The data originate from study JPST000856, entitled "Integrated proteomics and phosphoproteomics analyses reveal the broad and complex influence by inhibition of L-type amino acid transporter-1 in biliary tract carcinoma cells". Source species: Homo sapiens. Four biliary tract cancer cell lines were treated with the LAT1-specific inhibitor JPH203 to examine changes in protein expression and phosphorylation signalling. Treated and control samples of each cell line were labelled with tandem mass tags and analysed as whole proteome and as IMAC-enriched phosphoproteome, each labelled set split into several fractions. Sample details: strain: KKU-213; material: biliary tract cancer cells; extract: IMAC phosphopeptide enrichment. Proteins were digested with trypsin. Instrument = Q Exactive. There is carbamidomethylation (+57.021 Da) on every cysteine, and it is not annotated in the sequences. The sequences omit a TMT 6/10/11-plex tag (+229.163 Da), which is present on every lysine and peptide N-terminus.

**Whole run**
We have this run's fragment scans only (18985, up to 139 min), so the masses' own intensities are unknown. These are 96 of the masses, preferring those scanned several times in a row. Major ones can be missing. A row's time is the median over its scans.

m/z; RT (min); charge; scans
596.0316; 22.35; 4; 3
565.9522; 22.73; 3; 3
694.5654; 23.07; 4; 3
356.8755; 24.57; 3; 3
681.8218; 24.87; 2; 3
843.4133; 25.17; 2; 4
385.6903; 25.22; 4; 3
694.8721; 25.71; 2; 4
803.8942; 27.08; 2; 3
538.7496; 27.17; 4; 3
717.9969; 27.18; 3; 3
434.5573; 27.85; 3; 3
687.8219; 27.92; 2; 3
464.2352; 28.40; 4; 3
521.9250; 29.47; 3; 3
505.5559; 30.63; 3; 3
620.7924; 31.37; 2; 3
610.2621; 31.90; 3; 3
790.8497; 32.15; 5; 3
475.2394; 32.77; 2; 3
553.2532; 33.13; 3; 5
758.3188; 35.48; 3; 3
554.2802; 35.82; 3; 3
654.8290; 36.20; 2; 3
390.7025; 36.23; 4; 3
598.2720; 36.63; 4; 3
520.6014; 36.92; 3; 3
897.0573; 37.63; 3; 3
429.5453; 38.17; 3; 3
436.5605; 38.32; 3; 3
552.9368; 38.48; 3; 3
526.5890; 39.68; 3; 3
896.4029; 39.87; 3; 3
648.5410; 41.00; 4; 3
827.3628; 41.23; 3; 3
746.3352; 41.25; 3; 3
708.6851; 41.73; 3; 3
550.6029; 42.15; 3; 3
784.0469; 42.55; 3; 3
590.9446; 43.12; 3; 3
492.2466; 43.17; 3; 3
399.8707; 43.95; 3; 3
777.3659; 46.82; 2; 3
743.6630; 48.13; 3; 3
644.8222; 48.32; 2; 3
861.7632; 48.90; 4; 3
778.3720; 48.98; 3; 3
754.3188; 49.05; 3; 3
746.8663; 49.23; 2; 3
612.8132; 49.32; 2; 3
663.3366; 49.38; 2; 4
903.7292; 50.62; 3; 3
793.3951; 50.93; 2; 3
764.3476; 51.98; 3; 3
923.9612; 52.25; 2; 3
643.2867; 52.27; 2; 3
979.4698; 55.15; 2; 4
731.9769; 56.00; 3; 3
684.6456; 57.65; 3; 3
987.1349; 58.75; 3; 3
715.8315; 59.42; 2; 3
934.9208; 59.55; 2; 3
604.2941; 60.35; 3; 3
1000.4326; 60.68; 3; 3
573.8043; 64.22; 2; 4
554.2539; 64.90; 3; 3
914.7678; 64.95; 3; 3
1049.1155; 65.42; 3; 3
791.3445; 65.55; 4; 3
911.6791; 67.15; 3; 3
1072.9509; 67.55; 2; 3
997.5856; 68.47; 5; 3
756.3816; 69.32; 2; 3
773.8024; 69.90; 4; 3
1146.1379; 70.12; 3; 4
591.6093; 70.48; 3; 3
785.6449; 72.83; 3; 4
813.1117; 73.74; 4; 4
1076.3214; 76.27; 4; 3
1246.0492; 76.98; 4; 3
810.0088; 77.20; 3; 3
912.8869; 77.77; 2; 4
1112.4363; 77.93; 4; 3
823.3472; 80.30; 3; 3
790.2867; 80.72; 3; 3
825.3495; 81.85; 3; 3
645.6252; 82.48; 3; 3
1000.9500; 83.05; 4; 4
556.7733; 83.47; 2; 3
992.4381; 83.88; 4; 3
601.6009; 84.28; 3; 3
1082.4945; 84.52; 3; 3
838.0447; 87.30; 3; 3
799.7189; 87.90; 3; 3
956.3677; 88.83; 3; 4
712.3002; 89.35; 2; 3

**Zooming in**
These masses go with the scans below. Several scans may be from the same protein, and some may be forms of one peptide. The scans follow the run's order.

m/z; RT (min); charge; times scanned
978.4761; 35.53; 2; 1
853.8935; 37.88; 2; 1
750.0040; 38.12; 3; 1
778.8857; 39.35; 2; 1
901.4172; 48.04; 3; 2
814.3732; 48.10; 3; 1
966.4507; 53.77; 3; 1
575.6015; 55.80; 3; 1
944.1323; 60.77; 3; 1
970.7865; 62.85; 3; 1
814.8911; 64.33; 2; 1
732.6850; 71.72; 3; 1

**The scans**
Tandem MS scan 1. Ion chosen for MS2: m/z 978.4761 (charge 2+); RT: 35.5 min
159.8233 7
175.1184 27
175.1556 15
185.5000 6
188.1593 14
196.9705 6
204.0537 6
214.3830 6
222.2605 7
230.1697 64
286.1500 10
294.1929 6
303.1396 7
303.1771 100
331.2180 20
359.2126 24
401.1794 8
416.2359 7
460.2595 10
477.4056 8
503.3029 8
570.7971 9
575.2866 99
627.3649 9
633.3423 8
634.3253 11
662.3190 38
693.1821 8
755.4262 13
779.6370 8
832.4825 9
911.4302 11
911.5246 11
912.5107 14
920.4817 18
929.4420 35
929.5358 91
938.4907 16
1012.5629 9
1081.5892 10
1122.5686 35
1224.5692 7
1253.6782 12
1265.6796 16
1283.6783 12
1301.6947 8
Annotation: y1 at 175.1184; y2 at 303.1771; y5 at 832.4825; y6 at 929.5358; b1 at 359.2126; b2 at 460.2595; b3 at 575.2866; b4 at 662.3190; y2-NH3 at 286.1500; y3-NH3 at 401.1794; y6-H2O at 911.5246; y6-NH3 at 912.5107; y7-H3PO4 at 1012.5629; y10-H3PO4 at 1283.6783; b7-H3PO4 at 929.4420; a1 at 331.2180; a4 at 634.3253; internal PGKD at 627.3649; internal PGKDQ at 755.4262; cleaved tag at 230.1697
Candidate sequences:
1. ETDSPST[Phospho]PGKDQR, fairly confident
2. ETDSPS[Phospho]TPGKDQR, doubtful
Same sequence; the site is what is uncertain.
Protein: Retinoic acid-induced protein 1 (RAI1, Q7Z5J4)

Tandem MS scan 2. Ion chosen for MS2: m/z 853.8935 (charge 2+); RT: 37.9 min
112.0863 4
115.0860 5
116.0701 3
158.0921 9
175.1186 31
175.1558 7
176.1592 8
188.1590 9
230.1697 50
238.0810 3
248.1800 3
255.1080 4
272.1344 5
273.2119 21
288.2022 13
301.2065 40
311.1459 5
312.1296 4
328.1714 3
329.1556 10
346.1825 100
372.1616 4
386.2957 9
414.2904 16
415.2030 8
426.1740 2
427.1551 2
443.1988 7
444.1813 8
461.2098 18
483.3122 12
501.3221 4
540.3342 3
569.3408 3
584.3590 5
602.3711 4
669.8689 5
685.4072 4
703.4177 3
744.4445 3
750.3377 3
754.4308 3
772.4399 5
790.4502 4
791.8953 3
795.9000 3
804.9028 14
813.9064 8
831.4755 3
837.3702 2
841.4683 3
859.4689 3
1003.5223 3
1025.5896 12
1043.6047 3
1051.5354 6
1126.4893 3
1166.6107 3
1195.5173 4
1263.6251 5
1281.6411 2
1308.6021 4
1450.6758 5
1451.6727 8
Annotation: y1 at 175.1186; y3 at 346.1825; y4 at 461.2098; b1 at 301.2065; b2 at 414.2904; b3 at 501.3221; b4 at 602.3711; b5 at 703.4177; b6 at 790.4502; y1-NH3 at 158.0921; y2-NH3 at 272.1344; y3-H2O at 328.1714; y3-NH3 at 329.1556; y4-H2O at 443.1988; y4-NH3 at 444.1813; y12-H3PO4 at 1195.5173; y13-H3PO4 at 1308.6021; b3-H2O at 483.3122; b4-H2O at 584.3590; b5-H2O at 685.4072; b6-H2O at 772.4399; b7-H2O at 859.4689; b11-H3PO4 at 1263.6251; a1 at 273.2119; a2 at 386.2957; precursor-H3PO4++ at 804.9028; imm(R-NH3) at 112.0863; cleaved tag at 230.1697
Candidate sequences:
1. ALSTTSSST[Phospho]TN[Deamidated]GNR, fairly confident
Protein: Cerebral cavernous malformations 2 protein (CCM2, Q9BSQ5)

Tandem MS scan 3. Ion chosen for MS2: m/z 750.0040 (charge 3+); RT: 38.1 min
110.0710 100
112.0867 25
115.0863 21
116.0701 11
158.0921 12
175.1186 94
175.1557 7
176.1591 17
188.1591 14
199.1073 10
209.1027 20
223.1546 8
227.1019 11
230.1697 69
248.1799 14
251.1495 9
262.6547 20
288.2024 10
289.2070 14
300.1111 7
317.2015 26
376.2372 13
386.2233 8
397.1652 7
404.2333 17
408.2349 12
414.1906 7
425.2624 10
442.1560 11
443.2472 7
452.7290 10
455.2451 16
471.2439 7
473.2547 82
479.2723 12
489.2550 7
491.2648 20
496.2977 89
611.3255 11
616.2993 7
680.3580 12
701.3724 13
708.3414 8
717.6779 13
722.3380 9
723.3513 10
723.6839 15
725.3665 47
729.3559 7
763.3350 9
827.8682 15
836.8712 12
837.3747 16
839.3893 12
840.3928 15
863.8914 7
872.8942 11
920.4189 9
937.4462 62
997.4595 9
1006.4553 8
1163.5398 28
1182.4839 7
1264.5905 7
Annotation: y1 at 175.1186; y2 at 288.2024; y3 at 425.2624; y4 at 496.2977; y5 at 611.3255; y6 at 725.3665; y7 at 840.3928; y8 at 937.4462; y10 at 1163.5398; y11 at 1264.5905; y14++ at 839.3893; b1 at 317.2015; b2 at 404.2333; y1-NH3 at 158.0921; y3-NH3 at 408.2349; y4-NH3 at 479.2723; y6-NH3 at 708.3414; y8-NH3 at 920.4189; b2-H2O at 386.2233; b3-H3PO4 at 473.2547; b13-H3PO4++ at 827.8682; a1 at 289.2070; a2 at 376.2372; internal TP at 199.1073; internal AH at 209.1027; internal HL-CO at 223.1546; internal PE at 227.1019; internal HL at 251.1495; internal PCR at 414.1906; internal PDND at 442.1560; imm(H) at 110.0710; imm(R-NH3) at 112.0867; cleaved tag at 230.1697
Candidate sequences:
1. SSS[Phospho]PCRTPEPDNDAHLR, leaning
2. SSSPCRT[Phospho]PEPDNDAHLR, doubtful
Same sequence; the site is what is uncertain.
Protein: Ubiquitin carboxyl-terminal hydrolase 20 (USP20, Q9Y2K6)

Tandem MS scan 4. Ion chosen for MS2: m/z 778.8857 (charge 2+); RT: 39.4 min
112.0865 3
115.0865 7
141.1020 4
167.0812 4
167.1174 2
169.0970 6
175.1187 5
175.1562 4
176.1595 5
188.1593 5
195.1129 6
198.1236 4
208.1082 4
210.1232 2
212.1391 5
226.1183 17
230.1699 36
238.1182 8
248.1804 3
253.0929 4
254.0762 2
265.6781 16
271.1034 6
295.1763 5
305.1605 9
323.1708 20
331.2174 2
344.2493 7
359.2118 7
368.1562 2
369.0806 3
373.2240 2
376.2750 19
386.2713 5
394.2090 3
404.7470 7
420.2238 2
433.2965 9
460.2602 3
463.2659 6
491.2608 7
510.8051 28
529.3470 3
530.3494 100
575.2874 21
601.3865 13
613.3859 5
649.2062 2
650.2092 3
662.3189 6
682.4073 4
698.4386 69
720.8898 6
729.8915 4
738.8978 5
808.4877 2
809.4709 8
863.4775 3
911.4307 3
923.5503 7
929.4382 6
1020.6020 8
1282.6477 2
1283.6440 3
Against scan 1, this peptide measures about 399.18 Da lighter. Recurring here: scan 1's b1, b2, b3 and b4. Shifted by that mass: scan 1's y5 to 433.2965 (y2 here), y6 to 530.3494 (y3 here).
Annotation: y1 at 376.2750; y2 at 433.2965; y3 at 530.3494; b1 at 359.2118; b2 at 460.2602; b3 at 575.2874; b4 at 662.3189; y4-H3PO4 at 613.3859; b7-H3PO4 at 929.4382; a1 at 331.2174; precursor-H3PO4++ at 729.8915; cleaved tag at 230.1699
Candidate sequences:
1. ETDSPST[Phospho]PGK, fairly confident
2. ETDSPS[Phospho]TPGK, doubtful
Same sequence; the site is what is uncertain.
Protein: Retinoic acid-induced protein 1 (RAI1, Q7Z5J4)

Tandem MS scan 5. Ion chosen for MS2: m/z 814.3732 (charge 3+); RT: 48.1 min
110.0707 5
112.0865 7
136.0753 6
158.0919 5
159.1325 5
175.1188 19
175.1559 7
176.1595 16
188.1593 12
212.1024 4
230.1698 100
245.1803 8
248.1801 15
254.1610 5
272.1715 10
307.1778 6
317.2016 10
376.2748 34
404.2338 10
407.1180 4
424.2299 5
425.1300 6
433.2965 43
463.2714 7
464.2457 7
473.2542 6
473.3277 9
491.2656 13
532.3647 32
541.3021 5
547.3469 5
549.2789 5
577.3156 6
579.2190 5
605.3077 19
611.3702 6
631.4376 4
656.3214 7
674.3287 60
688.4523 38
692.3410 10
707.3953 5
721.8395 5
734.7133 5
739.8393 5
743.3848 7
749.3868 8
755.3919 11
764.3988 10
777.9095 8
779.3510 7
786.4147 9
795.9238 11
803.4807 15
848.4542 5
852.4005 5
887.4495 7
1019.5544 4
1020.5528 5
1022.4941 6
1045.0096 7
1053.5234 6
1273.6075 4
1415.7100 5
Annotation: y1 at 376.2748; y2 at 433.2965; y3 at 532.3647; y4 at 631.4376; y5 at 688.4523; y6 at 803.4807; y8 at 1019.5544; b1 at 317.2016; b2 at 404.2338; b3 at 491.2656; b4 at 605.3077; y13-H3PO4++ at 786.4147; b3-H2O at 473.2542; b5-H3PO4 at 674.3287; b7-H3PO4++ at 464.2457; a3 at 463.2714; a4 at 577.3156; internal PR at 254.1610; imm(R-NH3) at 112.0865; cleaved tag at 230.1698; y8 13C at 1020.5528
Candidate sequences:
1. SSSNS[Phospho]PRTS[Phospho]ETDDGVVGK, tentative
2. SSSNS[Phospho]PRT[Phospho]SETDDGVVGK, doubtful
Same sequence; the site is what is uncertain.
Protein: Nuclear factor interleukin-3-regulated protein (NFIL3, Q16649)

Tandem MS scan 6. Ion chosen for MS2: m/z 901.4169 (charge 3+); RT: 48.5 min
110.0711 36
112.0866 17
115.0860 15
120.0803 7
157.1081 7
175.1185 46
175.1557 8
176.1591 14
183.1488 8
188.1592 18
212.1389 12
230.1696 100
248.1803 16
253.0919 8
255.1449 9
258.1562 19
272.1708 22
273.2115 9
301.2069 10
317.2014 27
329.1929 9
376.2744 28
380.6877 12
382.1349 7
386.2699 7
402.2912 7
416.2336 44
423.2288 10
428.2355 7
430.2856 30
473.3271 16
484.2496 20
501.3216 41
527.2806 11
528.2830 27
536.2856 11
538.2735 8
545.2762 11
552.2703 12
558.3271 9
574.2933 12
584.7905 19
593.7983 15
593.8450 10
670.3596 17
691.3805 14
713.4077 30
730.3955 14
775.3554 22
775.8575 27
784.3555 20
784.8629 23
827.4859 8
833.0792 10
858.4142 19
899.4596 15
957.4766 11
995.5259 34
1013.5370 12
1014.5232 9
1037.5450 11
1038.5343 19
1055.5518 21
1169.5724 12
Annotation: y1 at 175.1185; y2 at 272.1708; y4++ at 258.1562; y6 at 730.3955; y9 at 1055.5518; y9++ at 528.2830; b1 at 317.2014; b2 at 430.2856; b3 at 501.3216; b5 at 713.4077; y1-H2O at 157.1081; y2-NH3 at 255.1449; y9-H2O at 1037.5450; y9-NH3 at 1038.5343; b8-H3PO4++ at 527.2806; b9-H3PO4++ at 584.7905; b12-H3PO4++ at 775.3554; a2 at 402.2912; a3 at 473.3271; internal DEH at 382.1349; imm(H) at 110.0711; imm(R-NH3) at 112.0866; cleaved tag at 230.1696; b12-H3PO4++ 13C at 775.8575
Candidate sequences:
1. SLAPDRS[Phospho]DDEHDPLDNTSRPR, confident
Protein: Unconventional myosin-XVIIIa (MYO18A, Q92614)

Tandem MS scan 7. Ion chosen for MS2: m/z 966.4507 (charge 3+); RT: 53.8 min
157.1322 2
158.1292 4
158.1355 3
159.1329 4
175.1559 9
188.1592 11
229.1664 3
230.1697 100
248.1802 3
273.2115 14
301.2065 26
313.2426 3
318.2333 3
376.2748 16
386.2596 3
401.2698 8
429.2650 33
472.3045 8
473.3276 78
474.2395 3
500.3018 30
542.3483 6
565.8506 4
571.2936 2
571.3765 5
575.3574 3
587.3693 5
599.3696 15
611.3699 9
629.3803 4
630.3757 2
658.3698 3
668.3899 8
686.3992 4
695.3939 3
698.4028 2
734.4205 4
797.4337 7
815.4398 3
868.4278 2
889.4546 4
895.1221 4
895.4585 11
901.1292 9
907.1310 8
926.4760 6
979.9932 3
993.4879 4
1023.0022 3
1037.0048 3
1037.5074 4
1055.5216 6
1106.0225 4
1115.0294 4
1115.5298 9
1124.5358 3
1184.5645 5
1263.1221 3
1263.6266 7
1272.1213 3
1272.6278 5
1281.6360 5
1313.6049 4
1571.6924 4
Annotation: y1 at 376.2748; y2 at 473.3276; b1 at 301.2065; b2 at 429.2650; b3 at 500.3018; b4 at 599.3696; y3-H3PO4 at 542.3483; y4-H3PO4 at 629.3803; y7-H3PO4++ at 565.8506; y8-H3PO4++ at 630.3757; b5-H3PO4 at 668.3899; b6-H3PO4 at 797.4337; b7-H3PO4 at 926.4760; b8-H3PO4 at 1055.5216; b9-H3PO4 at 1184.5645; b10-H3PO4 at 1313.6049; b12-H3PO4 at 1571.6924; b14-H3PO4++ at 993.4879; b15-H3PO4++ at 1037.0048; a1 at 273.2115; a2 at 401.2698; a3 at 472.3045; a4 at 571.3765; cleaved tag at 230.1697; b15-H3PO4++ 13C at 1037.5074
Candidate sequences:
1. AQAVS[Phospho]EEEEEEEGKSSS[Phospho]PK, fairly confident
Protein: ATP-dependent RNA helicase DDX24 (DDX24, Q9GZR7)

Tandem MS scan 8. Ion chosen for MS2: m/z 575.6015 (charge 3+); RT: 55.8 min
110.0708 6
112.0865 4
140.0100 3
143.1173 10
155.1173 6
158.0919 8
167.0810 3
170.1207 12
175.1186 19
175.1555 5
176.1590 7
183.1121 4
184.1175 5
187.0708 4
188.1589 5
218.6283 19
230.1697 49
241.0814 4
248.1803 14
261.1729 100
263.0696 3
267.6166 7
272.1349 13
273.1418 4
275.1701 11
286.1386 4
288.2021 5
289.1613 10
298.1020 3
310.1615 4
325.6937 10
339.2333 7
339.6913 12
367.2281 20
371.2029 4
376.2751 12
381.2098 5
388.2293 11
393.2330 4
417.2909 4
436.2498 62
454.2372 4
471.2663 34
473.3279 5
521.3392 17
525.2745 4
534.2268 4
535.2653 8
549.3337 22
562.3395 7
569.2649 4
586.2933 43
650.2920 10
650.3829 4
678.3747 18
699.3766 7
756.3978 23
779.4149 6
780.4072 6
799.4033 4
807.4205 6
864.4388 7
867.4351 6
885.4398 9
Annotation: y1 at 175.1186; y2 at 289.1613; y3 at 388.2293; y4 at 535.2653; y5 at 650.2920; b1 at 367.2281; b1++ at 184.1175; b2 at 534.2268; b2++ at 267.6166; y1-NH3 at 158.0919; y2-NH3 at 272.1349; y3-NH3 at 371.2029; y4-CH4SO at 471.2663; y5-CH4SO at 586.2933; y6-CH4SO at 699.3766; y7-CH4SO at 756.3978; y8-CH4SO at 885.4398; b2-H3PO4 at 436.2498; b2-H3PO4++ at 218.6283; b3-H3PO4 at 549.3337; b3-H3PO4++ at 275.1701; b4-H3PO4 at 678.3747; b4-H3PO4++ at 339.6913; b5-H3PO4 at 807.4205; b6-H3PO4 at 864.4388; a1 at 339.2333; internal GLD at 286.1386; imm(H) at 110.0708; imm(R-NH3) at 112.0865; cleaved tag at 230.1697
Candidate sequences:
1. HS[Phospho]LEEGLDM[Oxidation]VNR, confident
Protein: PABIR family member 2 (PABIR2, Q7Z309)

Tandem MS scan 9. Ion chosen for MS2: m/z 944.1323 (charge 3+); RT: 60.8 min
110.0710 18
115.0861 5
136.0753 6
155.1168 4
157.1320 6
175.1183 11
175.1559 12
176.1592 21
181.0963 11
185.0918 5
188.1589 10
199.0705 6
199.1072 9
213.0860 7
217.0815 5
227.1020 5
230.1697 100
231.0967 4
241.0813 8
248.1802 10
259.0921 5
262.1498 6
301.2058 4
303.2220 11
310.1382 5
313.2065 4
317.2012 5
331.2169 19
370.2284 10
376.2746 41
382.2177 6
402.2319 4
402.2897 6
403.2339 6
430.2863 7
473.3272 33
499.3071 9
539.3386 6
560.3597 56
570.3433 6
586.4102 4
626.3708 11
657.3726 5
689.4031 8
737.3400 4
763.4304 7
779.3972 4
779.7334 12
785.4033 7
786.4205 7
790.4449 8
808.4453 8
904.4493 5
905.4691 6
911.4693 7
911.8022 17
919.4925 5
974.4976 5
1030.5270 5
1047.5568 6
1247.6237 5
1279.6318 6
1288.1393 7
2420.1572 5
Annotation: y1 at 376.2746; y3 at 560.3597; y4 at 689.4031; y5 at 790.4449; y6 at 919.4925; y7 at 1047.5568; y9 at 1247.6237; y12++ at 808.4453; b1 at 331.2169; b2 at 430.2863; y7-NH3 at 1030.5270; b3-H3PO4 at 499.3071; b4-H3PO4 at 570.3433; b5-H3PO4 at 657.3726; b5-H2O at 737.3400; b6-H3PO4 at 786.4205; a1 at 303.2220; a2 at 402.2897; precursor-H3PO4+++ at 911.4693; cleaved tag at 230.1697; precursor-H3PO4+++ 13C at 911.8022
Candidate sequences:
1. TVS[Phospho]ASESEDRLVAEQETEPSK, fairly confident
Protein: Cell cycle progression protein 1 (CCPG1, Q9ULG6)

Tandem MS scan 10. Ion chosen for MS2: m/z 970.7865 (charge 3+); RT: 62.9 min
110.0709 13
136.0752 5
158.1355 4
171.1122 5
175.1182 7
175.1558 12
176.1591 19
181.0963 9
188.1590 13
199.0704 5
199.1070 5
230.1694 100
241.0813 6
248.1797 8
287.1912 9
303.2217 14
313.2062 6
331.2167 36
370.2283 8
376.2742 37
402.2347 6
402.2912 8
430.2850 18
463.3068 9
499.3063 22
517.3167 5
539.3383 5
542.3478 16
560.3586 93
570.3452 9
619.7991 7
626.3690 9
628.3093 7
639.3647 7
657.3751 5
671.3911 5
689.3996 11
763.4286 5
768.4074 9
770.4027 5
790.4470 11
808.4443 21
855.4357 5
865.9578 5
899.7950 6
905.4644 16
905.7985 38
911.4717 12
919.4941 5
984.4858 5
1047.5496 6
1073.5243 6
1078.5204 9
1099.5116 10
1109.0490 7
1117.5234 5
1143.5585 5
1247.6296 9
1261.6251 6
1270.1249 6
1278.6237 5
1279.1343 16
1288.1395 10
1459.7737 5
Relative to scan 9, the neutral mass is about 79.96 Da heavier. Recurring here: that scan's y1, y3, y4, y5, y6, y7, y9 and y12++.
Annotation: y1 at 376.2742; y2 at 463.3068; y3 at 560.3586; y4 at 689.3996; y5 at 790.4470; y6 at 919.4941; y7 at 1047.5496; y9 at 1247.6296; y11 at 1459.7737; y12++ at 808.4443; y13++ at 865.9578; b1 at 331.2167; b2 at 430.2850; b3 at 517.3167; y3-H2O at 542.3478; y4-H2O at 671.3911; b3-H2O at 499.3063; b4-H2O at 570.3452; b5-H3PO4 at 657.3751; a1 at 303.2217; a2 at 402.2912; internal VA at 171.1122; cleaved tag at 230.1694
Candidate sequences:
1. TVSAS[Phospho]ES[Phospho]EDRLVAEQETEPSK, leaning
2. TVS[Phospho]ASES[Phospho]EDRLVAEQETEPSK, doubtful
Same sequence; the site is what is uncertain.
Protein: Cell cycle progression protein 1 (CCPG1, Q9ULG6)

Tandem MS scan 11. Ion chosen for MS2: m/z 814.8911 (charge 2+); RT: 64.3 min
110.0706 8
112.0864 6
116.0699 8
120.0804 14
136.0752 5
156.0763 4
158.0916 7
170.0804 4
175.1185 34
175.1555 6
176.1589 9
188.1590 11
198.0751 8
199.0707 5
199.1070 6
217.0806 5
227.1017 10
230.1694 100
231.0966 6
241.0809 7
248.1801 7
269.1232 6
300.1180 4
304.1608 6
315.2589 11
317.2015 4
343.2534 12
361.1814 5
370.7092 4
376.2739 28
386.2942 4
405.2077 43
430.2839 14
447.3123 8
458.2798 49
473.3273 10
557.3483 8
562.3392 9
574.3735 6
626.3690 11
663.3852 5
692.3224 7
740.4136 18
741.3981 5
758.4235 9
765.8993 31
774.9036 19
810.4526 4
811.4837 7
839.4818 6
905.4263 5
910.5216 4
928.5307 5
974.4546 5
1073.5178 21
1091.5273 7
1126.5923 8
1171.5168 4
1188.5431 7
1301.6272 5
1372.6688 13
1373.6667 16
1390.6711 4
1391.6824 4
Annotation: y1 at 175.1185; y2 at 304.1608; y3 at 405.2077; y6 at 692.3224; y8 at 905.4263; b1 at 343.2534; b2 at 458.2798; b3 at 557.3483; y1-NH3 at 158.0916; y9-H3PO4 at 974.4546; y10-H3PO4 at 1073.5178; y11-H3PO4 at 1188.5431; b4-H3PO4 at 626.3690; b5-H3PO4 at 740.4136; b6-H3PO4 at 839.4818; b7-H3PO4 at 910.5216; b8-H2O at 1091.5273; b9-H3PO4 at 1126.5923; a1 at 315.2589; a2 at 430.2839; precursor-H3PO4++ at 765.8993; internal TD-H2O at 199.0707; internal TD at 217.0806; internal TE at 231.0966; imm(R-NH3) at 112.0864; cleaved tag at 230.1694
Candidate sequences:
1. LDVS[Phospho]NVATDTER, confident
Protein: Lipopolysaccharide-responsive and beige-like anchor protein (LRBA, P50851)

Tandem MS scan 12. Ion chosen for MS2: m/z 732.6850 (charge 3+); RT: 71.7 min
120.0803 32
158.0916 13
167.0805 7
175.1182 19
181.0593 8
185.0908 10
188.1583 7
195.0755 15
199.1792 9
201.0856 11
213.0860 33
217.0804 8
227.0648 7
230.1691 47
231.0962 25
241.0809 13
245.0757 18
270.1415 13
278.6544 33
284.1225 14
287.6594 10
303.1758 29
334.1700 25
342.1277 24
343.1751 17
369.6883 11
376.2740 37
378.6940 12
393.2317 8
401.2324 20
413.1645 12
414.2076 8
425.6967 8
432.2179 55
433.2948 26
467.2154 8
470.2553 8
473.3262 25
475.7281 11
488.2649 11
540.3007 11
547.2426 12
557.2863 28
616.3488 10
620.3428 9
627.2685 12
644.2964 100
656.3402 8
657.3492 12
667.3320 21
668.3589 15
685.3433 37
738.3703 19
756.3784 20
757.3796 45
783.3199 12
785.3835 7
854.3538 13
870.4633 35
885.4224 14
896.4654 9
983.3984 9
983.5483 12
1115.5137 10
Annotation: y1 at 175.1182; y3 at 303.1758; y4 at 432.2179; y5 at 547.2426; y6 at 644.2964; y7 at 757.3796; y8 at 870.4633; y9 at 983.5483; b3 at 401.2324; b4 at 488.2649; b6 at 783.3199; b7 at 854.3538; b8 at 983.3984; y1-NH3 at 158.0916; y4-H2O at 414.2076; y6-NH3 at 627.2685; b4-H2O at 470.2553; b5-H3PO4 at 557.2863; b6-H3PO4 at 685.3433; b7-H3PO4 at 756.3784; b8-H3PO4 at 885.4224; b10-H3PO4 at 1115.5137; internal PD-CO at 185.0908; internal AE at 201.0856; internal PD at 213.0860; internal DE-CO at 217.0804; internal DE-H2O at 227.0648; internal ET at 231.0962; internal DE at 245.0757; internal PDE at 342.1277; internal PDEA at 413.1645; cleaved tag at 230.1691
Candidate sequences:
1. GGGSS[Phospho]QAETELLIPDEAGR, fairly confident
2. GGGS[Phospho]SQAETELLIPDEAGR, doubtful
Same sequence; the site is what is uncertain.
Protein: Ubiquitin carboxyl-terminal hydrolase 20 (USP20, Q9Y2K6)

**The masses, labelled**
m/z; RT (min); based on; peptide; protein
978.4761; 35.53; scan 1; ETDSPST[Phospho]PGKDQR (site uncertain); RAI1
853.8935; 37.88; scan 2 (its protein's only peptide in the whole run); ALSTTSSST[Phospho]TN[Deamidated]GNR; CCM2 (rests on one peptide)
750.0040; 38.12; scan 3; SSS[Phospho]PCRTPEPDNDAHLR (site uncertain); USP20
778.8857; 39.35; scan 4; ETDSPST[Phospho]PGK (site uncertain); RAI1
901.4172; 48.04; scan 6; SLAPDRS[Phospho]DDEHDPLDNTSRPR; MYO18A
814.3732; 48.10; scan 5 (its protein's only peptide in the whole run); SSSNS[Phospho]PRTS[Phospho]ETDDGVVGK (site uncertain); NFIL3 (rests on one peptide)
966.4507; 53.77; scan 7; AQAVS[Phospho]EEEEEEEGKSSS[Phospho]PK; DDX24
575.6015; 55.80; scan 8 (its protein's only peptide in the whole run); HS[Phospho]LEEGLDM[Oxidation]VNR; PABIR2 (rests on one peptide)
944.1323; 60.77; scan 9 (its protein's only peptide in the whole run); TVS[Phospho]ASESEDRLVAEQETEPSK; CCPG1 (rests on one peptide)
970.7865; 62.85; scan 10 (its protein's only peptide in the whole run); TVSAS[Phospho]ES[Phospho]EDRLVAEQETEPSK (site uncertain); CCPG1 (rests on one peptide)
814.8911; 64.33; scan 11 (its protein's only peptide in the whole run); LDVS[Phospho]NVATDTER; LRBA (rests on one peptide)
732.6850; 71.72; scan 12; GGGSS[Phospho]QAETELLIPDEAGR (site uncertain); USP20

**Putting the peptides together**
- Scans 1 and 4: 2 peptides of Retinoic acid-induced protein 1 (RAI1, Q7Z5J4). These scans cover residues 1130-1142 of its 1906 residues.
- Scans 3 and 12: 2 peptides of Ubiquitin carboxyl-terminal hydrolase 20 (USP20, Q9Y2K6). These scans cover residues 301-319 and 371-387 of its 914 residues.